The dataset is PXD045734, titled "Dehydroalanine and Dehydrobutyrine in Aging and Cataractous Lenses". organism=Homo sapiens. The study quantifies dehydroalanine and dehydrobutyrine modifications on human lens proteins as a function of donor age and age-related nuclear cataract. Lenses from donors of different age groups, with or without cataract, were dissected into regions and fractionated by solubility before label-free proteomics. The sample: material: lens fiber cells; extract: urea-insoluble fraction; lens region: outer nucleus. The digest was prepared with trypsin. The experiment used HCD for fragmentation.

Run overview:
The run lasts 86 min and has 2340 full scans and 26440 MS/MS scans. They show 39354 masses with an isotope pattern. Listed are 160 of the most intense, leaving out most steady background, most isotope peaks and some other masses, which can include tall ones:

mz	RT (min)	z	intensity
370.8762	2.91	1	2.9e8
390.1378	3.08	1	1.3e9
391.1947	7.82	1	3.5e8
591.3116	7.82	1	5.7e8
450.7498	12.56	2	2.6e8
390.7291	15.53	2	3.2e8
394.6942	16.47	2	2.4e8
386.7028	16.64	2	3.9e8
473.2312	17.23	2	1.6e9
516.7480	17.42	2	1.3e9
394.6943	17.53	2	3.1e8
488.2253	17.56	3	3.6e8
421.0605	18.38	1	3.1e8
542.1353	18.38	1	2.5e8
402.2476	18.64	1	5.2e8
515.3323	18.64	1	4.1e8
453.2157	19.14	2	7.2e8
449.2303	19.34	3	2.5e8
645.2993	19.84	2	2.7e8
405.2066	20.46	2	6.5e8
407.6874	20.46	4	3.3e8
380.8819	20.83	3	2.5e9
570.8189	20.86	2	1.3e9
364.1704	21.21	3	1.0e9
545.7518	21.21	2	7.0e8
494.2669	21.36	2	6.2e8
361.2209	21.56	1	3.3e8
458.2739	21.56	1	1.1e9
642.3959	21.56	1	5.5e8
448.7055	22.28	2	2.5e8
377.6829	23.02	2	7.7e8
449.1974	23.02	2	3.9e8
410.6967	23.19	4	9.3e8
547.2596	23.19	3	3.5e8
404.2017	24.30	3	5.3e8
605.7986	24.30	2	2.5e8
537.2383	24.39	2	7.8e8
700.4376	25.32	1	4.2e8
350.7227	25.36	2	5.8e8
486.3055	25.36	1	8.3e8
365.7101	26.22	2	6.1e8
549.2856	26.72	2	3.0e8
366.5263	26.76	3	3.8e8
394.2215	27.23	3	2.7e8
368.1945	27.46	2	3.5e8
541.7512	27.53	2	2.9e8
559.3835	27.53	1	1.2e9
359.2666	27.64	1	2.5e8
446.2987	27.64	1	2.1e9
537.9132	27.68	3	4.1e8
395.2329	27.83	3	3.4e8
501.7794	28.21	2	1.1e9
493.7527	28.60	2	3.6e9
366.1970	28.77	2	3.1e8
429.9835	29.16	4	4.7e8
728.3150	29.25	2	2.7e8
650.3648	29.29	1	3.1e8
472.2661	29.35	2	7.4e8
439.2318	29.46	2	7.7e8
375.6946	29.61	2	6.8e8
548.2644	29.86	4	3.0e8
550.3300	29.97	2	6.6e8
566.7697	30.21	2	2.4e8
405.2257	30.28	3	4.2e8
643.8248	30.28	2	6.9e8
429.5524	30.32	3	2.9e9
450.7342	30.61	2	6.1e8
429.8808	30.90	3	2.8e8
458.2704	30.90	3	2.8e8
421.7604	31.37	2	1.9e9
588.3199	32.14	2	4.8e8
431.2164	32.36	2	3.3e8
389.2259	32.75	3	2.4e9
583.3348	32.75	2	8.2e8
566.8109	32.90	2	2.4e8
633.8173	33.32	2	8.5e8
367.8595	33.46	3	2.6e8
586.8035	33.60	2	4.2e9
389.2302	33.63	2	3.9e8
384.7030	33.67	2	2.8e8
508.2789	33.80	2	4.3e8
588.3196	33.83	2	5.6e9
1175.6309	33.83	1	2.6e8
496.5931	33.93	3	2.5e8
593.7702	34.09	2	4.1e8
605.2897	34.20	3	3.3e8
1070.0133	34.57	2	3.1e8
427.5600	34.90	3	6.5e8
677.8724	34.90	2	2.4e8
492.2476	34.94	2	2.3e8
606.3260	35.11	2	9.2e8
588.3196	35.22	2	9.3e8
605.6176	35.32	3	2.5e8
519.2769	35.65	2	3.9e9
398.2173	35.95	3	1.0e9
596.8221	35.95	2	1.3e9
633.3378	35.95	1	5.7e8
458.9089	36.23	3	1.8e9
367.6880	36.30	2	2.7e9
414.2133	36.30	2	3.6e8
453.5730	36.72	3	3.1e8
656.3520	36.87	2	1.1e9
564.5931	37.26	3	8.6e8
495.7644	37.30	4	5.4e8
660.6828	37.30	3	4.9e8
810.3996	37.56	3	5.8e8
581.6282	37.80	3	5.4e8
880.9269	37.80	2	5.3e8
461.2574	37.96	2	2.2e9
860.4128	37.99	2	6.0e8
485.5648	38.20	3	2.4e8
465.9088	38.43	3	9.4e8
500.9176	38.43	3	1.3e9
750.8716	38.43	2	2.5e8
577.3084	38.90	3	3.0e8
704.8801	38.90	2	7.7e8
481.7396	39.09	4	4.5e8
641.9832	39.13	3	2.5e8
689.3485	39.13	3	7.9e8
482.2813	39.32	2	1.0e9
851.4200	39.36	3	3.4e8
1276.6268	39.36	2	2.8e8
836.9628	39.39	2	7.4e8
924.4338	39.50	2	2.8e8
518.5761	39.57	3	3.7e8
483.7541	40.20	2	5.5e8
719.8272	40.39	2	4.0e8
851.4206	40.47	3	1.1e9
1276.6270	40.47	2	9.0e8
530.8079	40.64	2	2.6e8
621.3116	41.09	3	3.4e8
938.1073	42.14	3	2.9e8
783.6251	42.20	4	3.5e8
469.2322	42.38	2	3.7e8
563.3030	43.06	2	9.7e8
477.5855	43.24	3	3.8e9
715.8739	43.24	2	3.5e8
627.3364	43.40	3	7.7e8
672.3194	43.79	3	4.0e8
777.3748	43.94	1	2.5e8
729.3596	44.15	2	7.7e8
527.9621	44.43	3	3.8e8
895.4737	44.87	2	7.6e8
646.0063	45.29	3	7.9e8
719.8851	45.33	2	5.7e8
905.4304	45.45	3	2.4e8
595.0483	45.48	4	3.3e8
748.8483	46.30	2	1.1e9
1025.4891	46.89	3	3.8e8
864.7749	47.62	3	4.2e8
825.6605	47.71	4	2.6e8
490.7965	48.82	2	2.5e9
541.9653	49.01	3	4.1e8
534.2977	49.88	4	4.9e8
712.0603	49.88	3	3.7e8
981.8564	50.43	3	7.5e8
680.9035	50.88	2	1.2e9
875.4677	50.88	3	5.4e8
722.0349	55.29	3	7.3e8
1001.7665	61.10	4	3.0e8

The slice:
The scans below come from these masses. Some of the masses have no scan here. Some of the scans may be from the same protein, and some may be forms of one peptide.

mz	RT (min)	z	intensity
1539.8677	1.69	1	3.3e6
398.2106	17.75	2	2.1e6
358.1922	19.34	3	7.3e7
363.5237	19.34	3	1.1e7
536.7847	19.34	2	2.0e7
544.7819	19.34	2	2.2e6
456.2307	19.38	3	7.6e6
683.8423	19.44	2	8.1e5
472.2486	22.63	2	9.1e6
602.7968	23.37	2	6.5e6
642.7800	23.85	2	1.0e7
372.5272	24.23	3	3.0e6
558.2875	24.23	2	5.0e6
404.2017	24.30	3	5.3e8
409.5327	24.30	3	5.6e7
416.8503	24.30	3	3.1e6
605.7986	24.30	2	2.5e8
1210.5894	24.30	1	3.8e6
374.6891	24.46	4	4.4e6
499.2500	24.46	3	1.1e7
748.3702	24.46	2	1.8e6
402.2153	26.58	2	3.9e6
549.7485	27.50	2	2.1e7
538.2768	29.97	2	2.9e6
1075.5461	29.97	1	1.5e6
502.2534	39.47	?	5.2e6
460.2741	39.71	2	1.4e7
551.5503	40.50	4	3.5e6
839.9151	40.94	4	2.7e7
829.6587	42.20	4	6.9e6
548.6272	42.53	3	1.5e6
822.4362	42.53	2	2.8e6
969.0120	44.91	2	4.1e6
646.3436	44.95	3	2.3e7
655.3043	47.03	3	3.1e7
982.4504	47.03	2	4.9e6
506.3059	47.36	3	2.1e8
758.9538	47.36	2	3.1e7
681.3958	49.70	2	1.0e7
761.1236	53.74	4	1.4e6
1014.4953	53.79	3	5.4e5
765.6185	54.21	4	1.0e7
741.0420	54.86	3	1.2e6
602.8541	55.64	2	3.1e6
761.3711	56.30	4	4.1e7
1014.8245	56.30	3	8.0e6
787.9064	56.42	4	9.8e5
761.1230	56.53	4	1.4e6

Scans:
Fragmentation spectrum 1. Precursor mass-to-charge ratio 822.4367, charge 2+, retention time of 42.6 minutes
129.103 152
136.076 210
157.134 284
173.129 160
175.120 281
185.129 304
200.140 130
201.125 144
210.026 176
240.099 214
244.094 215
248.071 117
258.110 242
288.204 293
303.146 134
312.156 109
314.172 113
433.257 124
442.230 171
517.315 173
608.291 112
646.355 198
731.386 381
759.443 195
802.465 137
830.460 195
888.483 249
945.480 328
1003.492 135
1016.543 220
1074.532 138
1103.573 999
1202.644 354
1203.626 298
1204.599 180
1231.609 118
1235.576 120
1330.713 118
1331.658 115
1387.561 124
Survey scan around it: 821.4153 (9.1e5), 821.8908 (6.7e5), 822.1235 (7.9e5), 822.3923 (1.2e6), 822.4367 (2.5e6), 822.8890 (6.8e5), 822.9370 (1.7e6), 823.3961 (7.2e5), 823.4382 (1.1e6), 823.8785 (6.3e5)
Fragment assignments: a2 = 157.134; y1 = 175.120; b2 = 185.129; int EQ-H2O = 240.099; int EQ = 258.110; y2 = 288.204; b3 = 314.172; b4 = 442.230; y4 = 517.315; y5 = 646.355; y6 = 759.443; y7 = 888.483; y8 = 1016.543; y9 = 1103.573; y10 = 1202.644; y11 = 1330.713
Call: ALEQVSQELETQLR (very strong, 99%)
Source protein: Phakinin (BFSP2, Q13515)

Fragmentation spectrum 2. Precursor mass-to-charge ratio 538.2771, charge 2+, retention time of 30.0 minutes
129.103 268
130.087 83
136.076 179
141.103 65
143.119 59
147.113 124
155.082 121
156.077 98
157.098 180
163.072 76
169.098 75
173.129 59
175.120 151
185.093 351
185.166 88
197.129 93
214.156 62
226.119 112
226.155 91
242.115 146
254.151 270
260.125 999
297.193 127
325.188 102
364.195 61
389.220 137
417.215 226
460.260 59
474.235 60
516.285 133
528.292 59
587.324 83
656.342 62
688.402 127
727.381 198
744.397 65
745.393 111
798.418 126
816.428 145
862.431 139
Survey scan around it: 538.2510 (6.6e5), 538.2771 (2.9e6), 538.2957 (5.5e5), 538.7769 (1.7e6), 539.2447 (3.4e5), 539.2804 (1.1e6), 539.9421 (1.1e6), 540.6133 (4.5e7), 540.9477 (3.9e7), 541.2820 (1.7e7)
Fragment assignments: int GV-CO = 129.103; imm. Y = 136.076; a2 = 141.103; int PG = 155.082; int GV = 157.098; y2 = 163.072; b2 = 169.098; int PS = 185.093; b3 = 226.119; y3-H2O = 242.115; int PGV = 254.151; y3 = 260.125; a4 = 297.193; b4 = 325.188; int PGVY = 417.215; int PGVYV = 516.285; b6 = 587.324; b8-H2O = 727.381; b8 = 745.393; b9-H2O = 798.418; b9 = 816.428
Call: APGVYVGTAPSG (very strong, 99%)
Source protein: Phakinin (BFSP2, Q13515)

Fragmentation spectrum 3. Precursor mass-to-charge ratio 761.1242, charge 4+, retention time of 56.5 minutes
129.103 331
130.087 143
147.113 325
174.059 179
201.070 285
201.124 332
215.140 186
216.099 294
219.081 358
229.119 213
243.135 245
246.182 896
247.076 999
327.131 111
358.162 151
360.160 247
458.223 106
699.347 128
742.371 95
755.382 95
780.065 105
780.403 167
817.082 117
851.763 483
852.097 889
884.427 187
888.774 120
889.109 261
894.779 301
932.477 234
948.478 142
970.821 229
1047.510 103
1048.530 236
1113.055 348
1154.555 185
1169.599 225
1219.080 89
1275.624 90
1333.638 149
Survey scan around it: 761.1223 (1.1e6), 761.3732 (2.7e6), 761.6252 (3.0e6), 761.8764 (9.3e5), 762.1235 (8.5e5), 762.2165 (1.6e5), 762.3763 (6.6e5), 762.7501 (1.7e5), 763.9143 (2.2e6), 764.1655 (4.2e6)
Fragment assignments: y1-H2O = 129.103; y1-NH3 = 130.087; y1 = 147.113; int SL = 201.124; int LE-CO = 215.140; int SQ = 216.099; a2 = 219.081; int DL = 229.119; int LE = 243.135; y2 = 246.182; b2 = 247.076; int DLE = 358.162; b3 = 360.160; int LESQ = 458.223; y19+++ = 742.371; y13++ = 755.382; y20+++ = 780.065; y20+++ isotope = 780.403; y22+++ = 851.763; y22+++ isotope = 852.097; y15++ = 884.427; y23+++ = 894.779; y24+++ = 932.477; y16++ = 948.478; y25+++ = 970.821; y18++ = 1048.530; y19++ = 1113.055; y20++ = 1169.599
Call: MDLESQIESLKEELGSLSRNYEEDVK (strong, 90%)
Source protein: Phakinin (BFSP2, Q13515)

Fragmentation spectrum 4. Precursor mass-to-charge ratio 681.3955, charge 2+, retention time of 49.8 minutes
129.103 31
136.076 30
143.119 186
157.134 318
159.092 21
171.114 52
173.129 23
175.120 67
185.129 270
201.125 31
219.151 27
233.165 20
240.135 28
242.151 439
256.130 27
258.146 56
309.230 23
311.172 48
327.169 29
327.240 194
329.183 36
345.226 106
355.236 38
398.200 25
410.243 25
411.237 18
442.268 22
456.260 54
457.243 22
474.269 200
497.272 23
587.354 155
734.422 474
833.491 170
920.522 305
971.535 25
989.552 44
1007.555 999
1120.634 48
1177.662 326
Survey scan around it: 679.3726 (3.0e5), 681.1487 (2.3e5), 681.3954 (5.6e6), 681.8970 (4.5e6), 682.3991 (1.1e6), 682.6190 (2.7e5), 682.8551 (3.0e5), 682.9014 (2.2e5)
Fragment assignments: int LG-CO = 143.119; a2 = 157.134; int LG = 171.114; int IS-CO = 173.129; y1 = 175.120; b2 = 185.129; int IS = 201.125; int GIS-H2O = 240.135; b3 = 242.151; int GIS = 258.146; a4 = 327.240; y3 = 345.226; b4 = 355.236; b5 = 442.268; y4-H2O = 456.260; y4-NH3 = 457.243; y4 = 474.269; y5 = 587.354; y6 = 734.422; y7 = 833.491; y8 = 920.522; y9-H2O = 989.552; y9 = 1007.555; y10 = 1120.634; y11 = 1177.662
Call: ALGISSVFLQ[Deamidated]GLR (very strong, 98%)
Source protein: Phakinin (BFSP2, Q13515)

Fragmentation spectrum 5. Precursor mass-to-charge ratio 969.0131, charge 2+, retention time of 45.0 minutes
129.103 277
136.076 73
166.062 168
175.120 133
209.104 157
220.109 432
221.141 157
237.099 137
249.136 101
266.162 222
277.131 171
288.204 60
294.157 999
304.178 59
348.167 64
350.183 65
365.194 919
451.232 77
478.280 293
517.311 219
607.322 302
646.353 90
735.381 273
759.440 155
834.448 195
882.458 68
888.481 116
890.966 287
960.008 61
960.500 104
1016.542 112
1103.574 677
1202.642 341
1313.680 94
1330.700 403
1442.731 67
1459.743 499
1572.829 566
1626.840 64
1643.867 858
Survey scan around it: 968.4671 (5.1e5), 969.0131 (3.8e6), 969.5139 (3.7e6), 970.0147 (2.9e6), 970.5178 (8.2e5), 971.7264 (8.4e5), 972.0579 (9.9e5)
Compared with scan 1, this peptide measures about 293.15 Da heavier. Recurring here: that scan's y4, y5, y6, y7, y8, y9, y10 and y11. Shifted by that mass: scan 1's b2 to 478.280 (b4 here), b3 to 607.322 (b5 here), b4 to 735.381 (b6 here).
Fragment assignments: a1 = 129.103; y1 = 175.120; int HA = 209.104; a2 = 266.162; y2 = 288.204; b2 = 294.157; b3 = 365.194; int HALE = 451.232; b4 = 478.280; y4 = 517.311; b5 = 607.322; y5 = 646.353; b6 = 735.381; y6 = 759.440; b7 = 834.448; y15-NH3++ = 882.458; y7 = 888.481; y15++ = 890.966; prec-H2O++ = 960.008; prec-NH3++ = 960.500; y8 = 1016.542; y9 = 1103.574; y10 = 1202.642; y11-NH3 = 1313.680; y11 = 1330.700; y12 = 1459.743; y13 = 1572.829; y14-NH3 = 1626.840; y14 = 1643.867
Call: [Carbamidomethyl]-VHALEQVSQELETQLR (strong, 85%)
Source protein: Phakinin (BFSP2, Q13515)

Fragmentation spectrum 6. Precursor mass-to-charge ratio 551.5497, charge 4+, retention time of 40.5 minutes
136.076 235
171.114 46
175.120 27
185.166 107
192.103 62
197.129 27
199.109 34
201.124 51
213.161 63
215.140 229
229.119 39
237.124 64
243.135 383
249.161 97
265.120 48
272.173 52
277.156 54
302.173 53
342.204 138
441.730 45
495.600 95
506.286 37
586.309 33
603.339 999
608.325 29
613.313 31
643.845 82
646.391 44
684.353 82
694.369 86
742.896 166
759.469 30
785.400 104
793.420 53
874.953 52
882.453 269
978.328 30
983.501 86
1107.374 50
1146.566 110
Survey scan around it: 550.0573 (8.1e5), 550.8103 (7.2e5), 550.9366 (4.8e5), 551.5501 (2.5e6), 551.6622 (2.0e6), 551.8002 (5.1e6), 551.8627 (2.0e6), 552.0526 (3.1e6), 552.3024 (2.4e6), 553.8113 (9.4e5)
Fragment assignments: imm. Y = 136.076; int TP-CO = 171.114; y1 = 175.120; int VL-CO = 185.166; int TP = 199.109; int EV-CO = 201.124; int VL = 213.161; a2 = 215.140; int EV = 229.119; int YT-CO = 237.124; b2 = 243.135; int LY-CO = 249.161; int YT = 265.120; y2 = 272.173; int LY = 277.156; y5++ = 302.173; b3 = 342.204; y13+++ = 495.600; y4 = 506.286; y5-NH3 = 586.309; y5 = 603.339; y10++ = 608.325; y11++ = 643.845; y12++ = 694.369; y13++ = 742.896; y14++ = 793.420; y15++ = 874.953
Call: IEVLYTPTAMIRPDPPHPR (very strong, 99%)
Source protein: Cell adhesion molecule 3 (CADM3, Q8N126)

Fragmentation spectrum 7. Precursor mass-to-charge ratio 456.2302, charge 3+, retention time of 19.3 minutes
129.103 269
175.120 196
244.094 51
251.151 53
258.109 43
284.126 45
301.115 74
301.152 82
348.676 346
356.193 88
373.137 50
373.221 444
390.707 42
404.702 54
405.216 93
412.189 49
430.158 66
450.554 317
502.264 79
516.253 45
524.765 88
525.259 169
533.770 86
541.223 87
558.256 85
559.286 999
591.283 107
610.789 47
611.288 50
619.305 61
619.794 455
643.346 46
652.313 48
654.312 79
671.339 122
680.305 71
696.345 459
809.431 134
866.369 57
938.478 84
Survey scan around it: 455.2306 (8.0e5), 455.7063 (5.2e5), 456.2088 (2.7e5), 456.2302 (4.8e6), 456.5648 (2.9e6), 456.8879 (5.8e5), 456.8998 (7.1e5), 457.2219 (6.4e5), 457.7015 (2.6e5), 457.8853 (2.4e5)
Fragment assignments: y1 = 175.120; int DQ = 244.094; int LH = 251.151; int QE = 258.109; b3-NH3 = 284.126; int GDQ = 301.115; b3 = 301.152; y6++ = 348.676; y3-NH3 = 356.193; int DQE = 373.137; y3 = 373.221; b7++ = 404.702; y7++ = 405.216; b4-NH3 = 412.189; int GDQE = 430.158; prec-NH3+++ = 450.554; y4 = 502.264; y9-H2O++ = 524.765; y9-NH3++ = 525.259; y9++ = 533.770; b5-NH3 = 541.223; b5 = 558.256; y5 = 559.286; y10++ = 591.283; y11-H2O++ = 610.789; y11-H2O++ isotope = 611.288; y11++ = 619.794; a6 = 643.346; b6-NH3 = 654.312; b6 = 671.339; y6 = 696.345; y7 = 809.431; y8 = 938.478
Call: KGDQELHGEPTR (very strong, 99%)
Source protein: Cell adhesion molecule 3 (CADM3, Q8N126)

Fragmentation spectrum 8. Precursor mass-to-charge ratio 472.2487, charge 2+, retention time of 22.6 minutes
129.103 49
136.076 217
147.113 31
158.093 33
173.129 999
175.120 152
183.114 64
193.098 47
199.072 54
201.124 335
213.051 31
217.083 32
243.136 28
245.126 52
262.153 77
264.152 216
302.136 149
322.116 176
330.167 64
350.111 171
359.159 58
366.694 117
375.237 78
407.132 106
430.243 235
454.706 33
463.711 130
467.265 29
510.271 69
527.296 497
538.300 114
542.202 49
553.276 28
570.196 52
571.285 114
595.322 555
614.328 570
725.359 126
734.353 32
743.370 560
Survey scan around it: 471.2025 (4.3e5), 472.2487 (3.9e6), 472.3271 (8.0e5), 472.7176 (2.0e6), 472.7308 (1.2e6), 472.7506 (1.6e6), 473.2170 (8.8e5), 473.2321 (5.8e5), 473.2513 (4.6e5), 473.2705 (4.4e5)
Fragment assignments: y1-NH3 = 158.093; a2 = 173.129; y1 = 175.120; b2-H2O = 183.114; int ES-H2O = 199.072; b2 = 201.124; int ES = 217.083; int LE = 243.136; y2-NH3 = 245.126; y2 = 262.153; y5++ = 264.152; b3 = 330.167; y4 = 430.243; y5-NH3 = 510.271; y5 = 527.296; y6 = 614.328; y7-H2O = 725.359; y7 = 743.370
Call: SLESPPASR (very strong, 99%)
Source protein: Phakinin (BFSP2, Q13515)

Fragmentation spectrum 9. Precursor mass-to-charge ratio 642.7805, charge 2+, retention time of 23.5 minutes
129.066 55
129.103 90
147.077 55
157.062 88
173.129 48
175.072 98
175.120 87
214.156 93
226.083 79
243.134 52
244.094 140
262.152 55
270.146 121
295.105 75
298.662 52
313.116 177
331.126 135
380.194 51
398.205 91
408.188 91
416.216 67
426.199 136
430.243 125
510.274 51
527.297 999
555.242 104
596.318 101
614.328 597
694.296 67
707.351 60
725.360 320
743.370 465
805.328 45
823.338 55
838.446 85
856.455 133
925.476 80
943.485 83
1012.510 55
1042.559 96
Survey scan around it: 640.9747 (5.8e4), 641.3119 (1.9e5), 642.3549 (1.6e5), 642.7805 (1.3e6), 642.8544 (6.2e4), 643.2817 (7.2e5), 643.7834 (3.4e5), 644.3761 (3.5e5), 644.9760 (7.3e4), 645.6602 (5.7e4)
Fragment assignments: nothing assigned
Call: not identified

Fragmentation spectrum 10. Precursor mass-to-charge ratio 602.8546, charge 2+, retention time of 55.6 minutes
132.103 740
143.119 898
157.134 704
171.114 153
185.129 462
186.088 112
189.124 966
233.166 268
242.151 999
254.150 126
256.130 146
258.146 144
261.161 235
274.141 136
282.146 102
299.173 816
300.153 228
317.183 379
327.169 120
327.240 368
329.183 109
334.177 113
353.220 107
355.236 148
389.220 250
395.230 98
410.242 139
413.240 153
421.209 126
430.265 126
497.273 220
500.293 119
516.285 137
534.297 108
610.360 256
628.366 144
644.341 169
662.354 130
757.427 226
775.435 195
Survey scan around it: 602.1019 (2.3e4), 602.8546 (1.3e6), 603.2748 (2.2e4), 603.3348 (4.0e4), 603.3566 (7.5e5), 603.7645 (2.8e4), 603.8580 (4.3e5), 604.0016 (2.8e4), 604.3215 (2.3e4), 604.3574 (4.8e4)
Against scan 4, the neutral mass is about 157.08 Da lighter. Recurring here: scan 4's b2, b3 and b4. Moved by the same mass: that scan's y4 to 317.183 (y3 here), y5 to 430.265 (y4 here).
Fragment assignments: y1 = 132.103; a2 = 157.134; y2-H2O = 171.114; b2 = 185.129; int QG = 186.088; y2 = 189.124; int FL-CO = 233.166; b3 = 242.151; int SSV-H2O = 256.130; int GIS = 258.146; int FL = 261.161; int SSV = 274.141; y3-H2O = 299.173; y3-NH3 = 300.153; y3 = 317.183; a4 = 327.240; int SVF = 334.177; b4 = 355.236; int FLQ = 389.220; y4-NH3 = 413.240; int SSVF = 421.209; y4 = 430.265; b7-H2O = 610.360; b7 = 628.366; b8-H2O = 757.427; b8 = 775.435
Call: ALGISSVFLQGL (very strong, 99%)
Source protein: Phakinin (BFSP2, Q13515)

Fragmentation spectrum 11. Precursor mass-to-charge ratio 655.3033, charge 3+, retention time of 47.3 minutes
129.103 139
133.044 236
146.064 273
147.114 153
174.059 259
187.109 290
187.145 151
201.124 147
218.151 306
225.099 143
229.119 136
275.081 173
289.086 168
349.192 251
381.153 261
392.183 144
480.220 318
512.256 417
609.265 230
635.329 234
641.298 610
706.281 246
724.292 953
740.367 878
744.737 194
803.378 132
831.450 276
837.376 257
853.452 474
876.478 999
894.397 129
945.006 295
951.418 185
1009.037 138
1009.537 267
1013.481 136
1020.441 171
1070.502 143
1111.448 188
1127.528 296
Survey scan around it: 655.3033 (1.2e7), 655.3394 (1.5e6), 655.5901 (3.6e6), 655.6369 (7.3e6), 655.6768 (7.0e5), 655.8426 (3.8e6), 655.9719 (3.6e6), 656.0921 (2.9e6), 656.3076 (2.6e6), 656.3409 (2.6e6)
Fragment assignments: y1-H2O = 129.103; imm. C(cam) = 133.044; y1 = 147.114; y2-NH3 = 201.124; y2 = 218.151; a2 = 225.099; int VE = 229.119; int GGC[Carbamidomethyl] = 275.081; y3 = 349.192; b4 = 381.153; int VEY = 392.183; b5 = 480.220; y4 = 512.256; b6 = 609.265; y5 = 641.298; b7-H2O = 706.281; b7 = 724.292; y6 = 740.367; b8 = 837.376; y7 = 853.452; b9 = 894.397; b10 = 951.418; y8 = 1013.481; y9 = 1070.502; b11 = 1111.448; y10 = 1127.528
Call: DHGAVEDLGGC[Carbamidomethyl]LVEYMAK (very strong, 99%)
Source protein: Phakinin (BFSP2, Q13515)

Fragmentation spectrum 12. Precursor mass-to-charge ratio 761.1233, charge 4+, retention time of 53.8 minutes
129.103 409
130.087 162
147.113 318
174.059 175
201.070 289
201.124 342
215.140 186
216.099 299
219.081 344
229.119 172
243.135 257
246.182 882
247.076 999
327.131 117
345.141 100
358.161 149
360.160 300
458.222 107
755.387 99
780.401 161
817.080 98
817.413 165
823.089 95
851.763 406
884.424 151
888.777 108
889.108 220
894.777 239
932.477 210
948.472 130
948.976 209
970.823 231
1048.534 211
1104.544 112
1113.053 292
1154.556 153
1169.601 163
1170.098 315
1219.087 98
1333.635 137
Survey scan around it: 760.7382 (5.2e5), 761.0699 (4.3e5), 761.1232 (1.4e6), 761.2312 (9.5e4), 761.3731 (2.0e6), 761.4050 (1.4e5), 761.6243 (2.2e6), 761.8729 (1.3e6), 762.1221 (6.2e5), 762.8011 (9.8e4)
The same precursor as scan 3, but 3 min earlier. The peaks in common include scan 3's y16++, y18++, y19++, y20++, y22+++, y23+++, y24+++ and y25+++.
Fragment assignments: y1-H2O = 129.103; y1-NH3 = 130.087; y1 = 147.113; int SL = 201.124; int LE-CO = 215.140; int SQ = 216.099; a2 = 219.081; int DL = 229.119; int LE = 243.135; y2 = 246.182; b2 = 247.076; int ESQ-H2O = 327.131; int ESQ = 345.141; int DLE = 358.161; b3 = 360.160; y13++ = 755.387; y22+++ = 851.763; y15++ = 884.424; y23+++ = 894.777; y24+++ = 932.477; y16++ = 948.472; y16++ isotope = 948.976; y25+++ = 970.823; y18++ = 1048.534; y19-NH3++ = 1104.544; y19++ = 1113.053; y20++ = 1169.601; y20++ isotope = 1170.098
Call: MDLESQIESLKEELGSLSRNYEEDVK (strong, 90%)
Source protein: Phakinin (BFSP2, Q13515)

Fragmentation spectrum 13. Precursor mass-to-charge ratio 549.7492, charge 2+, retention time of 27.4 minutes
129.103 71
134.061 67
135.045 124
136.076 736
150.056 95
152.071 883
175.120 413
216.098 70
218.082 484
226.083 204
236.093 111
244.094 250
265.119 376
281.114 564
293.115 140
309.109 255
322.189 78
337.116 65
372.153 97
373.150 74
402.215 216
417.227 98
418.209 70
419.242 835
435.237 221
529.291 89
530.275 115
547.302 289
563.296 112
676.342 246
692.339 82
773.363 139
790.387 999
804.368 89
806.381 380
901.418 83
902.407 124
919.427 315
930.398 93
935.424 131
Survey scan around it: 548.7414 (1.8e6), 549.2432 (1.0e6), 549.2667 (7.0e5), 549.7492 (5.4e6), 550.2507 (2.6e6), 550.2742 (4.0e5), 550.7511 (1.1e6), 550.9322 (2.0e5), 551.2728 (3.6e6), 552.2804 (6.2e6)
Fragment assignments: nothing assigned
Call: not identified

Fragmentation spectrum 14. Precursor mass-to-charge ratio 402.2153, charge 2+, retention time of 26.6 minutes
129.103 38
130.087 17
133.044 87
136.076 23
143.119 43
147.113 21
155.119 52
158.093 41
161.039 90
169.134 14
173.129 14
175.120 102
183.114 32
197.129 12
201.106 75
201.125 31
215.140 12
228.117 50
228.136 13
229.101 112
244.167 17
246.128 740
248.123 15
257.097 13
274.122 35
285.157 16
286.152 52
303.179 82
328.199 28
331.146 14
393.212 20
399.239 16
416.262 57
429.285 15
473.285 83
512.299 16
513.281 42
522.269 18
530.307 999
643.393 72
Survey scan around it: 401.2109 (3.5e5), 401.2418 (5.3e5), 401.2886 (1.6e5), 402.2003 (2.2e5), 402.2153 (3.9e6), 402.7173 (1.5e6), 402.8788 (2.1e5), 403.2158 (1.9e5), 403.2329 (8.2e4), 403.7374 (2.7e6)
Fragment assignments: a1 = 133.044; y1-NH3 = 158.093; y1 = 175.120; int IGG = 228.136; a2 = 246.128; b2 = 274.122; int GGLG = 285.157; y3-NH3 = 286.152; y3 = 303.179; b3 = 331.146; prec-H2O++ = 393.212; y4-NH3 = 399.239; y4 = 416.262; y5 = 473.285; y6-NH3 = 513.281; y6 = 530.307; y7 = 643.393
Call: C[Carbamidomethyl]IGGLGAR (very strong, 99%)
Source protein: Phakinin (BFSP2, Q13515)

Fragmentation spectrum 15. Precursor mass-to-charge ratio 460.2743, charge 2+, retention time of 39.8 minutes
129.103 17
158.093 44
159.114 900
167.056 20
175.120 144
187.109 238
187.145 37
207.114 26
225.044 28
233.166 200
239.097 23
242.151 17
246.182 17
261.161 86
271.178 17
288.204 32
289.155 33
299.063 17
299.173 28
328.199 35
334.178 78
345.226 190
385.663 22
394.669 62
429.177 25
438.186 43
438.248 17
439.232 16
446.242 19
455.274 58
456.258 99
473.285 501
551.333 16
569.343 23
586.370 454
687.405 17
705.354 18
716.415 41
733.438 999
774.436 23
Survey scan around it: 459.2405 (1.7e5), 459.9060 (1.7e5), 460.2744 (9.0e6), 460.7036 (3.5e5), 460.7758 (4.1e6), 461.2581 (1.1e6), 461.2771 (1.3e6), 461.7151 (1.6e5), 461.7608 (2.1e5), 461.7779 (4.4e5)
Fragment assignments: y1-NH3 = 158.093; a2 = 159.114; y1 = 175.120; b2 = 187.109; int FL-CO = 233.166; int LQ = 242.151; int FL = 261.161; y2-NH3 = 271.178; y2 = 288.204; int LQG = 299.173; y3-NH3 = 328.199; b3 = 334.178; y3 = 345.226; int FLQG = 446.242; y4-H2O = 455.274; y4-NH3 = 456.258; y4 = 473.285; y5-NH3 = 569.343; y5 = 586.370; y6-NH3 = 716.415; y6 = 733.438
Call: SVFLQGLR (very strong, 99%)
Source protein: Phakinin (BFSP2, Q13515)

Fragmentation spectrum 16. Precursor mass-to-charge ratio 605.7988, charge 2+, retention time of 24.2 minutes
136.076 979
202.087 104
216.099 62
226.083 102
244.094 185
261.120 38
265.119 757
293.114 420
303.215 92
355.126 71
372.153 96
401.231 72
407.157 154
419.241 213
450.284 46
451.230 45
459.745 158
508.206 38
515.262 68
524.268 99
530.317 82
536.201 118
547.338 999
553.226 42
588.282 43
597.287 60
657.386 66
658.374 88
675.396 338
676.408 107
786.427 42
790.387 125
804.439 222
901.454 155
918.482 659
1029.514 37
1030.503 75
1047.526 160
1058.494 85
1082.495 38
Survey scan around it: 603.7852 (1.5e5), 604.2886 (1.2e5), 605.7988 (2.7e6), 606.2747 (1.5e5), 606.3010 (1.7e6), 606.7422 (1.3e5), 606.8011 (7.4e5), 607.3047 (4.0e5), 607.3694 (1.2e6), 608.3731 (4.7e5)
Fragment assignments: imm. Y = 136.076; int EN-CO = 216.099; int EN-H2O = 226.083; int EN = 244.094; a2 = 265.119; b2 = 293.114; y2 = 303.215; int NEQ = 372.153; int PFR = 401.231; b3 = 407.157; y3 = 450.284; y7-NH3++ = 451.230; y7++ = 459.745; a4 = 508.206; y8-H2O++ = 515.262; y8++ = 524.268; b4 = 536.201; y4 = 547.338; prec-NH3++ = 597.287; y5-NH3 = 658.374; y5 = 675.396; y6-H2O = 786.427; y6 = 804.439; y7-NH3 = 901.454; y7 = 918.482; y8-H2O = 1029.514; y8-NH3 = 1030.503; y8 = 1047.526
Call: YENEQPFRK (very strong, 99%)
Source protein: Phakinin (BFSP2, Q13515)

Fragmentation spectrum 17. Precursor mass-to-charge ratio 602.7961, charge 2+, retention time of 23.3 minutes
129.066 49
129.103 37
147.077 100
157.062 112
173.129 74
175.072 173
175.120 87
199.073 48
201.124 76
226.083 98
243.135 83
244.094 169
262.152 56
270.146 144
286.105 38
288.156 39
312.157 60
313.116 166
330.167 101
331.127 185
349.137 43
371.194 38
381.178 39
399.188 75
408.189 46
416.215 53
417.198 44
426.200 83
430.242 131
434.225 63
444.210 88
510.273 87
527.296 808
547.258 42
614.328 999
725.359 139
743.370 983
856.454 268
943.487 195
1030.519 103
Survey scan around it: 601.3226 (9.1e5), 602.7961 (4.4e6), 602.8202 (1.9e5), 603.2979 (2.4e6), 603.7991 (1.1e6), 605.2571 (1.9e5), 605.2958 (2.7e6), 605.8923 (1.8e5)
Relative to scan 8, the neutral mass is about 261.09 Da heavier. The peaks in common include scan 8's y1, y2, y4, y5, y6 and y7.
Fragment assignments: a2 = 147.077; b2-H2O = 157.062; int SL-CO = 173.129; b2 = 175.072; y1 = 175.120; int SL = 201.124; int LE = 243.135; b3-H2O = 244.094; y2 = 262.152; int SSL-H2O = 270.146; int SSL = 288.156; int SLE-H2O = 312.157; int SLE = 330.167; b4-H2O = 331.127; b4 = 349.137; int SSLE = 417.198; y4 = 430.242; b5-H2O = 444.210; y5-NH3 = 510.273; y5 = 527.296; y6 = 614.328; y7-H2O = 725.359; y7 = 743.370; y8 = 856.454; y9 = 943.487; y10 = 1030.519
Call: SSSSLESPPASR (very strong, 99%)
Source protein: Phakinin (BFSP2, Q13515)

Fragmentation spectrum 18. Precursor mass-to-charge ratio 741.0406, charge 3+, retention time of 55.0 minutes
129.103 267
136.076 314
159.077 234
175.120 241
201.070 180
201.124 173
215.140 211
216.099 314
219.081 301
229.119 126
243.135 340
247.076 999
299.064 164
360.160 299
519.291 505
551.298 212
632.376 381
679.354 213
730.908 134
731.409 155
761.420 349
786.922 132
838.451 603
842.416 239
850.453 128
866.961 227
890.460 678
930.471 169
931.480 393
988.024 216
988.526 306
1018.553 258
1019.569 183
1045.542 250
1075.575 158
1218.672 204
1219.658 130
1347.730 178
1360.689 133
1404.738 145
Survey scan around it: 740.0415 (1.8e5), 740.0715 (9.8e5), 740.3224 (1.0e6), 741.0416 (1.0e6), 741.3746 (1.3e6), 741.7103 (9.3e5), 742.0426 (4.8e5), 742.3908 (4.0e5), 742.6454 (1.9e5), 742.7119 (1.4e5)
Fragment assignments: y1 = 175.120; int SL = 201.124; int IE-CO = 215.140; int SQ = 216.099; a2 = 219.081; int DL = 229.119; int IE = 243.135; b2 = 247.076; b3 = 360.160; y5 = 519.291; y6 = 632.376; y13++ = 730.908; y13++ isotope = 731.409; y7 = 761.420; y15++ = 838.451; y8 = 890.460; y16++ = 931.480; y17++ = 988.024; y17++ isotope = 988.526; y9 = 1018.553; y18++ = 1045.542; y11 = 1218.672; y12 = 1347.730
Call: MDLE[Carbamidomethyl]SQIESLKEELGSLSR (moderate, 65%); MDLESQIE[Carbamidomethyl]SLKEELGSLSR (very weak, 5%)
Too few site-determining ions to place the modification firmly.
Source protein: Phakinin (BFSP2, Q13515), if the peptide is right

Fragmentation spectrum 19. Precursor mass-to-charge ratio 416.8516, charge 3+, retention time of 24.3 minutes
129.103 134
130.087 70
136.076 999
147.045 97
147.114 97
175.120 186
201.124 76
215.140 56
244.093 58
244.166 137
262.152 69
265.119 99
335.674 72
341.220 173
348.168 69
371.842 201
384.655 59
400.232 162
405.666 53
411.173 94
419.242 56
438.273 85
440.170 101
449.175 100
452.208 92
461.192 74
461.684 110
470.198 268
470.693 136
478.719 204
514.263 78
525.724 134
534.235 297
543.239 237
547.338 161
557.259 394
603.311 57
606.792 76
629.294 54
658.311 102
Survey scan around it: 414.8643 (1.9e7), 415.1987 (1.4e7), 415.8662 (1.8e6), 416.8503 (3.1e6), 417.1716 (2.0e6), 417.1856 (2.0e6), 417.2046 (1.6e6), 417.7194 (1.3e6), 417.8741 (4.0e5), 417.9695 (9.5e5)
Relative to scan 16, this peptide measures about 37.95 Da heavier. The peaks in common include scan 16's y4. Shifted by that mass, divided by the ion's charge: that scan's y7++ to 478.719, y8++ to 543.239.
Fragment assignments: y1-H2O = 129.103; y1-NH3 = 130.087; imm. Y = 136.076; y1 = 147.114; int EN = 244.093; a2 = 265.119; prec-NH3+++ = 411.173; y7-NH3++ = 470.198; y7++ = 478.719; y8-H2O++ = 534.235; y8++ = 543.239; y4 = 547.338
Call: YENEQPFRK and a calcium ion in place of two protons (+37.947 Da), position not fixed by the fragments (strong, 90%)
Source protein: Phakinin (BFSP2, Q13515)

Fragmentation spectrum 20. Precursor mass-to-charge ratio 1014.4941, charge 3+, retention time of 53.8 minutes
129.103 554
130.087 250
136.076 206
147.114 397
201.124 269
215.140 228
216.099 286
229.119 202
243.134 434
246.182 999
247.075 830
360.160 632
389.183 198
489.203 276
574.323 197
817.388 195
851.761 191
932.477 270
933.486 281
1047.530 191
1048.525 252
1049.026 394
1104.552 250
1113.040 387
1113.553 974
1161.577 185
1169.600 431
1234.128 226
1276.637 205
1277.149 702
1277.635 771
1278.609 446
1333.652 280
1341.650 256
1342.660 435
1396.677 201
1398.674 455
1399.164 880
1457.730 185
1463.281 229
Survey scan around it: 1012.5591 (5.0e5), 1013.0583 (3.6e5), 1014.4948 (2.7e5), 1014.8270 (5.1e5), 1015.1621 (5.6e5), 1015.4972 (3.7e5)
Same neutral mass as scan 12, at another charge and at about the same time. Shared peaks include scan 12's b2, b3, y1, y2, y18++, y19++, y20++ and y24+++.
Fragment assignments: y1-H2O = 129.103; y1-NH3 = 130.087; imm. Y = 136.076; y1 = 147.114; int SL = 201.124; int LE-CO = 215.140; int SQ = 216.099; int DL = 229.119; int LE = 243.134; y2 = 246.182; b2 = 247.075; b3 = 360.160; b4 = 489.203; b7 = 817.388; y24+++ = 932.477; y18++ = 1048.525; y18++ isotope = 1049.026; y19-NH3++ = 1104.552; y19++ = 1113.040; y20++ = 1169.600; b22++ = 1276.637; y22++ = 1277.149; y23++ = 1341.650; y12 = 1396.677; b24++ = 1398.674; b24++ isotope = 1399.164
Call: MDLESQIESLKEELGSLSRNYEEDVK (strong, 90%)
Source protein: Phakinin (BFSP2, Q13515)

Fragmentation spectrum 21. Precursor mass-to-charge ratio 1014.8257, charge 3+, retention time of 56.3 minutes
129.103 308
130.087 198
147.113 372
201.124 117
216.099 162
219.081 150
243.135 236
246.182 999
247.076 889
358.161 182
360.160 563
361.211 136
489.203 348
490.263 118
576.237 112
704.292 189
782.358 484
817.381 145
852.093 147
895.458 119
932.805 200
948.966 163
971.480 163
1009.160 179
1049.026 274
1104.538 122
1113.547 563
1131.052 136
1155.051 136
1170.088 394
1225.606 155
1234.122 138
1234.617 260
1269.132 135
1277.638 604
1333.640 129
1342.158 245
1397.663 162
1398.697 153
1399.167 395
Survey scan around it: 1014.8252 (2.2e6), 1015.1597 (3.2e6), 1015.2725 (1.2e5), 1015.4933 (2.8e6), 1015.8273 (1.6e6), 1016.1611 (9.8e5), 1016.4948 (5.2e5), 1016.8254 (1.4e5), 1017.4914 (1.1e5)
Compared with scan 3, this peptide measures about 0.99 Da heavier. Shared peaks include that scan's b2, b3, y1 and y2. Moved by the same mass, divided by the ion's charge: scan 3's y16++ to 948.966, y18++ to 1049.026, y19++ to 1113.547, y20++ to 1170.088, y24+++ to 932.805.
Fragment assignments: y1-H2O = 129.103; y1-NH3 = 130.087; y1 = 147.113; int SL = 201.124; int SQ = 216.099; a2 = 219.081; int LE = 243.135; y2 = 246.182; b2 = 247.076; int DLE = 358.161; b3 = 360.160; y3 = 361.211; b4 = 489.203; b5 = 576.237; b6 = 704.292; y6 = 782.358; b7 = 817.381; y24+++ = 932.805; y16++ = 948.966; y18++ = 1049.026; y19-H2O++ = 1104.538; y19++ = 1113.547; b20++ = 1131.052; y20++ = 1170.088; y21-NH3++ = 1225.606; y21++ = 1234.122; y21++ isotope = 1234.617; y22-NH3++ = 1269.132; y22++ = 1277.638; y23-NH3++ = 1333.640; y23++ = 1342.158; y12 = 1397.663; y24++ = 1398.697
Call: MDLESQIESLKEELGSLSRN[Deamidated]YEEDVK (strong, 95%)
Source protein: Phakinin (BFSP2, Q13515)

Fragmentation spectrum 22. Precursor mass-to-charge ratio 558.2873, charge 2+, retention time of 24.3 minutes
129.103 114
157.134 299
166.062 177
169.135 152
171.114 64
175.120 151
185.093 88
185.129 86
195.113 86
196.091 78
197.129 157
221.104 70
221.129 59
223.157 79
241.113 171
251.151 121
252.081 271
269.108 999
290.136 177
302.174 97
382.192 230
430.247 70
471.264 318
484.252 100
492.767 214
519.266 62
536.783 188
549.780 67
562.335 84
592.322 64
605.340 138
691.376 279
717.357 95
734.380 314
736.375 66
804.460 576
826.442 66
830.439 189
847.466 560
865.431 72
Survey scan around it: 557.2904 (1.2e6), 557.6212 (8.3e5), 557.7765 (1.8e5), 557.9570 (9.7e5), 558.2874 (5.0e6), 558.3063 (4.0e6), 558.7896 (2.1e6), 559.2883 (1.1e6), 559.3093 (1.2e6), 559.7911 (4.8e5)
Fragment assignments: y1 = 175.120; int HL-CO = 223.157; a2 = 241.113; int HL = 251.151; b2 = 269.108; b3 = 382.192; y8-NH3++ = 484.252; y8++ = 492.767; y5 = 605.340; y6-NH3 = 717.357; y6 = 734.380; y7-NH3 = 830.439; y7 = 847.466
Call: MHLESK[Carbamyl]ATR (strong, 85%)
Source protein: Phakinin (BFSP2, Q13515)

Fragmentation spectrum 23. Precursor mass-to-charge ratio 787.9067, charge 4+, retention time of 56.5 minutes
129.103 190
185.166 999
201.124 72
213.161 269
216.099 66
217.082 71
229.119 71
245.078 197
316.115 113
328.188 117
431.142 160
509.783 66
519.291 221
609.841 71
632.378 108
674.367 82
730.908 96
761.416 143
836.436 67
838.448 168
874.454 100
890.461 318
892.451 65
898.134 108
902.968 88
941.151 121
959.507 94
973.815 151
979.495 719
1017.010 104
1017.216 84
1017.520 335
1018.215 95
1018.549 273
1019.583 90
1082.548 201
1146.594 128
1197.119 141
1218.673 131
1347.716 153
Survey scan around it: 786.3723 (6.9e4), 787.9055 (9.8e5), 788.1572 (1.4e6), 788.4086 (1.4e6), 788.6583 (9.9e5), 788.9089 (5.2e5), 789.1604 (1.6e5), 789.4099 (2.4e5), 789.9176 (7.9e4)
Fragment assignments: a2 = 185.166; int SL = 201.124; b2 = 213.161; int SQ = 216.099; int ES = 217.082; int ID = 229.119; int DE = 245.078; int DEA = 316.115; b3 = 328.188; int DEAN[Deamidated] = 431.142; y9++ = 509.783; y5 = 519.291; y11++ = 609.841; y6 = 632.378; y12++ = 674.367; y13++ = 730.908; y7 = 761.416; y15++ = 838.448; y23+++ = 874.454; y8 = 890.461; b16-H2O++ = 892.451; y24+++ = 898.134; y16++ = 902.968; y25+++ = 941.151; y17++ = 959.507; y26+++ = 979.495; y9 = 1018.549; y19++ = 1082.548; y20++ = 1146.594; y21++ = 1197.119; y11 = 1218.673; y12 = 1347.716
Call: VIDEAN[Deamidated]LTKMDLESQIESLKEELGSLSR (strong, 90%)
Source protein: Phakinin (BFSP2, Q13515)

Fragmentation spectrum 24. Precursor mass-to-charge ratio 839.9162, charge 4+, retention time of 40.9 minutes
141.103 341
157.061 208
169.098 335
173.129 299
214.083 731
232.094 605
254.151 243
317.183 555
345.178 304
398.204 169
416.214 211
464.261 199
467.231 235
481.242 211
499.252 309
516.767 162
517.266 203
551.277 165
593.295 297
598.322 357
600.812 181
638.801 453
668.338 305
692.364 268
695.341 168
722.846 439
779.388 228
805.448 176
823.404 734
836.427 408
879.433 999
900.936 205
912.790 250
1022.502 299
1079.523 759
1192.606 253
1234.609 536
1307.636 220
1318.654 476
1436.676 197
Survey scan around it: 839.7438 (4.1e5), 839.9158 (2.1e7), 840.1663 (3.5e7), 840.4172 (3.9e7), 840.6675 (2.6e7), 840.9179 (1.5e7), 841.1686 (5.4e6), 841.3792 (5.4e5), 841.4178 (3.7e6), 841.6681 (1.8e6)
Fragment assignments: b2-H2O = 157.061; b3-H2O = 214.083; b3 = 232.094; a4 = 317.183; b4 = 345.178; b5-H2O = 398.204; b5 = 416.214; b6-H2O = 499.252; b6 = 517.266; b7-H2O = 598.322; int PGLERD = 668.338; b16++ = 823.404; y7-NH3 = 836.427
Call: SSGLATVPAPGLERDH[Carbamidomethyl]GAVEDLGGC[Carbamidomethyl]LVEYMAK (very weak, 15%); SSGLATVPAPGLERDHGAVEDLGGC[Carbamidomethyl]LVEYM[Carbamidomethyl]AK (very weak, 10%)
Too few site-determining ions to place the modification firmly.
Source protein: Phakinin (BFSP2, Q13515), if the peptide is right

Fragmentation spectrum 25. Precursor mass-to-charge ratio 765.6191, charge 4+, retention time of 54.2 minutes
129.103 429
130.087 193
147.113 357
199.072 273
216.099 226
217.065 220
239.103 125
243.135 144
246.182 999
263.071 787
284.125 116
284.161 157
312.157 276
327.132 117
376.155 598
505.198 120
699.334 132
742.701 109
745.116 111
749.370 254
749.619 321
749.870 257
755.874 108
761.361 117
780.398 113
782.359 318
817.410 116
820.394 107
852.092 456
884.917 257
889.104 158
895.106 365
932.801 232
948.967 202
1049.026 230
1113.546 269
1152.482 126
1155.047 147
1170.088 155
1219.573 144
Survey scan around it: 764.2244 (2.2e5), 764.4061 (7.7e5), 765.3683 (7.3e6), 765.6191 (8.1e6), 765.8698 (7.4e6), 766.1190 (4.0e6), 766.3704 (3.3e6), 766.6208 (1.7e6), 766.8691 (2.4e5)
Fragment assignments: y1-H2O = 129.103; y1-NH3 = 130.087; y1 = 147.113; b2-CH4SO = 199.072; int SQ = 216.099; int LE = 243.135; y2 = 246.182; b2 = 263.071; b3-CH4SO = 312.157; b3 = 376.155; b4 = 505.198; y12++ = 699.334; y19+++ = 742.701; prec-CH4SO++++ = 749.370; prec-CH4SO++++ isotope = 749.619; prec-CH4SO++++ 2nd isotope = 749.870; y13++ = 755.874; y20+++ = 780.398; y6 = 782.359; y14++ = 820.394; y22+++ = 852.092; y15++ = 884.917; y23+++ = 895.106; y24+++ = 932.801; y16++ = 948.967; y18++ = 1049.026; y19++ = 1113.546; y20++ = 1170.088
Call: M[Oxidation]DLESQIESLKEELGSLSRN[Deamidated]YEEDVK at M+1 (strong, 90%)
Source protein: Phakinin (BFSP2, Q13515)

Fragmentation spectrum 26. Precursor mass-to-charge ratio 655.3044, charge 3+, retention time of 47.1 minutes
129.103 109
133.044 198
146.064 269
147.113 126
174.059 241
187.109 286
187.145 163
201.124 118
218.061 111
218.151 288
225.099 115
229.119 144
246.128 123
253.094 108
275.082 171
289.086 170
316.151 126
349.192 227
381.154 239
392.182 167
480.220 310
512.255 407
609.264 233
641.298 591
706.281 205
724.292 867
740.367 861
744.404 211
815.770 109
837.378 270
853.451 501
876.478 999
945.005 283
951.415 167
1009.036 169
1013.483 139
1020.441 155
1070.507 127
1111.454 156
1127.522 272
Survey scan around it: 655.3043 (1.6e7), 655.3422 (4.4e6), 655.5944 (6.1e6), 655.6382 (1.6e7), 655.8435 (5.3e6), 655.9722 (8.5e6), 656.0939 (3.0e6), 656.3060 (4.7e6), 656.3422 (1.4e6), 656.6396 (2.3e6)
Same precursor as scan 11 and at about the same time. Shared peaks include scan 11's y3, y4, y5, y6, y7, y8, y9 and y10.
Fragment assignments: y1-H2O = 129.103; imm. C(cam) = 133.044; y1 = 147.113; y2-NH3 = 201.124; int GC[Carbamidomethyl] = 218.061; y2 = 218.151; a2 = 225.099; int VE = 229.119; b2 = 253.094; int GGC[Carbamidomethyl] = 275.082; y3 = 349.192; b4 = 381.154; int VEY = 392.182; b5 = 480.220; y4 = 512.255; b6 = 609.264; y5 = 641.298; b7-H2O = 706.281; b7 = 724.292; y6 = 740.367; b8 = 837.378; y7 = 853.451; b10 = 951.415; y8 = 1013.483; y9 = 1070.507; b11 = 1111.454; y10 = 1127.522
Call: DHGAVEDLGGC[Carbamidomethyl]LVEYMAK (very strong, 99%)
Source protein: Phakinin (BFSP2, Q13515)

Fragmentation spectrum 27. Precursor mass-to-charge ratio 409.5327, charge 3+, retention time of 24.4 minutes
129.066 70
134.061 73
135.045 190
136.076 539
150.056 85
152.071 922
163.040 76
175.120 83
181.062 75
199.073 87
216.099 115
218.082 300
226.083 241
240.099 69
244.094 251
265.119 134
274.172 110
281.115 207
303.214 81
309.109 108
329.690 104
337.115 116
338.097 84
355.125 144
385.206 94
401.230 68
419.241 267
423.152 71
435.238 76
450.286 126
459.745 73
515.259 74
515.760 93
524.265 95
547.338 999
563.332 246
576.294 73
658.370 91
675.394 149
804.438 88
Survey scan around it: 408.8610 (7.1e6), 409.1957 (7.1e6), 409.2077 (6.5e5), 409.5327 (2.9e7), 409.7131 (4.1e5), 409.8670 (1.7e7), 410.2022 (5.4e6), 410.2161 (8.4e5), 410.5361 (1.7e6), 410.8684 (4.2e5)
Fragment assignments: nothing assigned
Call: unassigned

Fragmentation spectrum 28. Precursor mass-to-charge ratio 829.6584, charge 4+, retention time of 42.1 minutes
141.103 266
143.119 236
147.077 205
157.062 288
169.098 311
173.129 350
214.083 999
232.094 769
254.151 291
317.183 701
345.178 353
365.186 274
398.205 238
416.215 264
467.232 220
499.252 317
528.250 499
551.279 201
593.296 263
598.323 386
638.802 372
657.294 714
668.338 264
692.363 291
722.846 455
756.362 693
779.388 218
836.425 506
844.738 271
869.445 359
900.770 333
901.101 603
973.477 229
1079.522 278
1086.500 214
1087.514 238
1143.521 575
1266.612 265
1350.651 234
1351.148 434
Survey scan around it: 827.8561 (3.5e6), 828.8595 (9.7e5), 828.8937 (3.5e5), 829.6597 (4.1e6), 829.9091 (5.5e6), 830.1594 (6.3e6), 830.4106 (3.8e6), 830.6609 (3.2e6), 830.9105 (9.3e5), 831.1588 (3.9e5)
Fragment assignments: int PA-CO = 141.103; a2 = 147.077; b2-H2O = 157.062; int PA = 169.098; b3-H2O = 214.083; b3 = 232.094; a4 = 317.183; b4 = 345.178; y3 = 365.186; b5-H2O = 398.205; b5 = 416.215; b6-H2O = 499.252; y4 = 528.250; y5-CH4SO = 593.296; b7-H2O = 598.323; y5 = 657.294; int PGLERD = 668.338; y6-CH4SO = 692.363; y6 = 756.362; y23+++ = 844.738; y7 = 869.445; y25+++ = 900.770; y25+++ isotope = 901.101; y10-CH4SO = 1079.522; y9 = 1086.500; y10 = 1143.521; y23++ = 1266.612; y25++ = 1350.651; y25++ isotope = 1351.148
Call: SSGLATVPAPGLERDHGAVEDLGGC[Carbamidomethyl]LVEYM[Oxidation]AK (strong, 90%)
Source protein: Phakinin (BFSP2, Q13515)

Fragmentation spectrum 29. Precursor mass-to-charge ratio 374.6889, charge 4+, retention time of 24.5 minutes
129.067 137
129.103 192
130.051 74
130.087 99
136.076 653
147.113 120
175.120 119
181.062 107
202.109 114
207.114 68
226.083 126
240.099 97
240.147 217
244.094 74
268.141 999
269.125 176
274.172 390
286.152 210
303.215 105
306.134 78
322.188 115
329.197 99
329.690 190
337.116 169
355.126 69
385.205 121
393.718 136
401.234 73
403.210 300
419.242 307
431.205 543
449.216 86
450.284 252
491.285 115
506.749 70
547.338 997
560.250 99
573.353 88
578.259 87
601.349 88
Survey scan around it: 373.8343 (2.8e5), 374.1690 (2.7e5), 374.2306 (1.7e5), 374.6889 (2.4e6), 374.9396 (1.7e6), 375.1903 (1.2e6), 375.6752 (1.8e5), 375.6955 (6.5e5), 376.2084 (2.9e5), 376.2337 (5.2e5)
Against scan 16, the neutral mass is about 285.14 Da heavier. Shared peaks include that scan's y2, y3 and y4. Moved by the same mass: that scan's b2 to 578.259 (b4 here).
Fragment assignments: y1-H2O = 129.103; y1-NH3 = 130.087; imm. Y = 136.076; y1 = 147.113; int EN-H2O = 226.083; int EN = 244.094; b2-H2O = 268.141; b2-NH3 = 269.125; y4++ = 274.172; b2 = 286.152; y2 = 303.215; y5-NH3++ = 329.690; y6-H2O++ = 393.718; int PFR = 401.234; b3-H2O = 431.205; b3 = 449.216; y3 = 450.284; y4 = 547.338; b4-H2O = 560.250; b4 = 578.259
Call: ERYENEQPFRK (very strong, 99%)
Source protein: Phakinin (BFSP2, Q13515)

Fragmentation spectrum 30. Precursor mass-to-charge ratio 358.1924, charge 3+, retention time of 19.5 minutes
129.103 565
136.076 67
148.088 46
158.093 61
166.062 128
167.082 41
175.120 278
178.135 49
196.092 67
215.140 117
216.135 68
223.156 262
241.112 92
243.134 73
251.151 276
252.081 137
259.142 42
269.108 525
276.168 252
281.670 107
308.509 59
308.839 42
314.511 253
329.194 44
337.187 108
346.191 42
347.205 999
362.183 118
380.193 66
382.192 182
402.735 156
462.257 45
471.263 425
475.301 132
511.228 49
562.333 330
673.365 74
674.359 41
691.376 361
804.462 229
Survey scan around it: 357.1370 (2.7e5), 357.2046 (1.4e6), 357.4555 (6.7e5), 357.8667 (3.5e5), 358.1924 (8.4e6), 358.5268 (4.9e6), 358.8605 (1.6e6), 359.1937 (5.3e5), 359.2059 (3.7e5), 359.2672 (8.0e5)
Compared with scan 22, the neutral mass is about 43.00 Da lighter. Recurring here: that scan's b2, b3 and y1. Shifted by that mass, divided by the ion's charge: that scan's y5 to 562.333, y6 to 691.376, y7 to 804.462, y8++ to 471.263.
Fragment assignments: y1-NH3 = 158.093; y1 = 175.120; int LE-CO = 215.140; int SK = 216.135; int HL-CO = 223.156; a2 = 241.112; int LE = 243.134; int HL = 251.151; y2-NH3 = 259.142; b2 = 269.108; y2 = 276.168; y5++ = 281.670; y8+++ = 314.511; y3-H2O = 329.194; y6-H2O++ = 337.187; y6++ = 346.191; y3 = 347.205; int HLE-H2O = 362.183; int HLE = 380.193; b3 = 382.192; y7++ = 402.735; y8-H2O++ = 462.257; y8++ = 471.263; y4 = 475.301; y5 = 562.333; y6-H2O = 673.365; y6 = 691.376; y7 = 804.462
Call: MHLESKATR (very strong, 99%)
Source protein: Phakinin (BFSP2, Q13515)

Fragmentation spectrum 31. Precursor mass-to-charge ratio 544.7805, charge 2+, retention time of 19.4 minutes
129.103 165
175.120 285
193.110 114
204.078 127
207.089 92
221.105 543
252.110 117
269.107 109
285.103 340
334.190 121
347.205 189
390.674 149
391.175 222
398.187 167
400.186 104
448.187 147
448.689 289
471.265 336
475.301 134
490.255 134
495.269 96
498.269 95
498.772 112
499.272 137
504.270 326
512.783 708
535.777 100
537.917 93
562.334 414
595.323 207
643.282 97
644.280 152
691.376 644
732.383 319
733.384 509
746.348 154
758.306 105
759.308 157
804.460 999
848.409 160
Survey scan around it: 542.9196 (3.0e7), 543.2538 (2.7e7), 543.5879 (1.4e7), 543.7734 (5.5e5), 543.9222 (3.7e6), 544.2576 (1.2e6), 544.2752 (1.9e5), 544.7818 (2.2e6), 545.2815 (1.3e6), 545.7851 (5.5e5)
Relative to scan 30, this peptide measures about 15.99 Da heavier. Recurring here: scan 30's y1, y3, y4, y5, y6, y7 and y8++. Moved by the same mass: that scan's b2 to 285.103, b3 to 398.187.
Fragment assignments: y1 = 175.120; b2-CH4SO = 221.105; b2 = 285.103; b3-CH4SO = 334.190; y3 = 347.205; b3 = 398.187; y8++ = 471.265; y4 = 475.301; prec-CH4SO++ = 512.783; prec-H2O++ = 535.777; y5 = 562.334; y6 = 691.376; y7 = 804.460
Call: M[Oxidation]HLESKATR (very strong, 99%)
Source protein: Phakinin (BFSP2, Q13515)

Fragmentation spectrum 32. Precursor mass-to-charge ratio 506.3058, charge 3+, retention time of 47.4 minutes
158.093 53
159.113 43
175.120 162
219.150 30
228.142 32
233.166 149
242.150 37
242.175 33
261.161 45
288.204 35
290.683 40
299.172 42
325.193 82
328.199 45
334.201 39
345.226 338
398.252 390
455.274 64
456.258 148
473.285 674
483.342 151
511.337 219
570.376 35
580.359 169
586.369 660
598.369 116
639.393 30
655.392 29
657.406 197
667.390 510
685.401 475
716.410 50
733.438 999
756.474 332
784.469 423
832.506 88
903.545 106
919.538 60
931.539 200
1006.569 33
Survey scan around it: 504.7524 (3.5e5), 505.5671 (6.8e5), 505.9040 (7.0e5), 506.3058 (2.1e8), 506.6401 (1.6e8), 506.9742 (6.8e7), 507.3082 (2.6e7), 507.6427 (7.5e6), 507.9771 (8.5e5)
Relative to scan 15, this peptide measures about 597.36 Da heavier. Recurring here: that scan's y1, y2, y3, y4, y5 and y6. Moved by the same mass: scan 15's b2 to 784.469 (b8 here), b3 to 931.539 (b9 here).
Fragment assignments: y1-NH3 = 158.093; y1 = 175.120; int FL-CO = 233.166; int LQ = 242.150; int FL = 261.161; y2 = 288.204; b6-H2O++ = 290.683; int LQG = 299.172; y3-NH3 = 328.199; b7-H2O++ = 334.201; y3 = 345.226; b4 = 398.252; y4-H2O = 455.274; y4-NH3 = 456.258; y4 = 473.285; a5 = 483.342; b5 = 511.337; a6 = 570.376; b6-H2O = 580.359; y5 = 586.369; b6 = 598.369; a7 = 657.406; b7-H2O = 667.390; b7 = 685.401; y6-NH3 = 716.410; y6 = 733.438; a8 = 756.474; b8 = 784.469; y7 = 832.506; a9 = 903.545; y8 = 919.538; b9 = 931.539; y9 = 1006.569
Call: RALGISSVFLQGLR (very strong, 99%)
Source protein: Phakinin (BFSP2, Q13515)

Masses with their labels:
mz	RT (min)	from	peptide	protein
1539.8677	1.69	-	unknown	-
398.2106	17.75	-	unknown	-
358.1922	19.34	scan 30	MHLESKATR	BFSP2
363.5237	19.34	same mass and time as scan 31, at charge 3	M[Oxidation]HLESKATR	BFSP2
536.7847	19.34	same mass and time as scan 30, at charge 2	MHLESKATR	BFSP2
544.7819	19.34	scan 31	M[Oxidation]HLESKATR	BFSP2
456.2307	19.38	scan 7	KGDQELHGEPTR	CADM3
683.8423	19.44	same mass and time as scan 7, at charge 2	KGDQELHGEPTR	CADM3
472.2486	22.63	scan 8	SLESPPASR	BFSP2
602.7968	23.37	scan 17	SSSSLESPPASR	BFSP2
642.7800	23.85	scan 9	unknown	-
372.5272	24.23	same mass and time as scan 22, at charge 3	MHLESK[Carbamyl]ATR	BFSP2
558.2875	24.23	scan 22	MHLESK[Carbamyl]ATR	BFSP2
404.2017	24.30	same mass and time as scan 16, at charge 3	YENEQPFRK	BFSP2
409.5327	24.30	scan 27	unknown	-
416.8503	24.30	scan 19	YENEQPFRK with a calcium ion in place of two protons (+37.947 Da) (unlocalised)	BFSP2
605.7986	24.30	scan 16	YENEQPFRK	BFSP2
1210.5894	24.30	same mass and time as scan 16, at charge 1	YENEQPFRK	BFSP2
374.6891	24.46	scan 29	ERYENEQPFRK	BFSP2
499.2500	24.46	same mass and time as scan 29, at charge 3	ERYENEQPFRK	BFSP2
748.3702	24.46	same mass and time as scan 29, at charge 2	ERYENEQPFRK	BFSP2
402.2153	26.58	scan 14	C[Carbamidomethyl]IGGLGAR	BFSP2
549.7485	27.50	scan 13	unknown	-
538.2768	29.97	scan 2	APGVYVGTAPSG	BFSP2
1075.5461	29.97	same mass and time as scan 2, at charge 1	APGVYVGTAPSG	BFSP2
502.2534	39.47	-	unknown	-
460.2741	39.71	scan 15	SVFLQGLR	BFSP2
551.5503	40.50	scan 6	IEVLYTPTAMIRPDPPHPR	CADM3
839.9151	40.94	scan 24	SSGLATVPAPGLERDH[Carbamidomethyl]GAVEDLGGC[Carbamidomethyl]LVEYMAK (only a guess)	BFSP2, if the peptide is right
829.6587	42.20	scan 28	SSGLATVPAPGLERDHGAVEDLGGC[Carbamidomethyl]LVEYM[Oxidation]AK	BFSP2
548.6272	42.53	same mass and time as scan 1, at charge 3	ALEQVSQELETQLR	BFSP2
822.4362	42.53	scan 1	ALEQVSQELETQLR	BFSP2
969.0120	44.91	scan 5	[Carbamidomethyl]-VHALEQVSQELETQLR	BFSP2
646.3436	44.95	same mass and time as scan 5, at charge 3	[Carbamidomethyl]-VHALEQVSQELETQLR	BFSP2
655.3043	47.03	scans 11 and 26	DHGAVEDLGGC[Carbamidomethyl]LVEYMAK	BFSP2
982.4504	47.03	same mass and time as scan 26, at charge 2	DHGAVEDLGGC[Carbamidomethyl]LVEYMAK	BFSP2
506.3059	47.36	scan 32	RALGISSVFLQGLR	BFSP2
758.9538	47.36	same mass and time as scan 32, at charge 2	RALGISSVFLQGLR	BFSP2
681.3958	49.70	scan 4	ALGISSVFLQ[Deamidated]GLR	BFSP2
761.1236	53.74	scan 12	MDLESQIESLKEELGSLSRNYEEDVK	BFSP2
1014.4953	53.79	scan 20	MDLESQIESLKEELGSLSRNYEEDVK	BFSP2
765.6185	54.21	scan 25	M[Oxidation]DLESQIESLKEELGSLSRN[Deamidated]YEEDVK at M+1	BFSP2
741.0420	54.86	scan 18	MDLE[Carbamidomethyl]SQIESLKEELGSLSR (uncertain)	BFSP2, if the peptide is right
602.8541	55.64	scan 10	ALGISSVFLQGL	BFSP2
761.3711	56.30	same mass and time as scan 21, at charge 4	MDLESQIESLKEELGSLSRN[Deamidated]YEEDVK	BFSP2
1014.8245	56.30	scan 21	MDLESQIESLKEELGSLSRN[Deamidated]YEEDVK	BFSP2
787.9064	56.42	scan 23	VIDEAN[Deamidated]LTKMDLESQIESLKEELGSLSR	BFSP2
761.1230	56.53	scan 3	MDLESQIESLKEELGSLSRNYEEDVK	BFSP2

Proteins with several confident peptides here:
- Scans 1, 2, 3, 4, 5, 8, 10, 11, 12, 14, 15, 16, 17, 19, 20, 21, 22, 23, 25, 26, 28, 29, 30, 31 and 32: 17 peptides of Phakinin (BFSP2, Q13515). These scans cover residues 32-43, 53-72, 76-146, 190-200 and 212-246 of its 415 residues. Scans 18 and 24 may belong here too.
- Scans 6 and 7: 2 peptides of Cell adhesion molecule 3 (CADM3, Q8N126). These scans cover residues 167-178 and 227-245 of its 398 residues.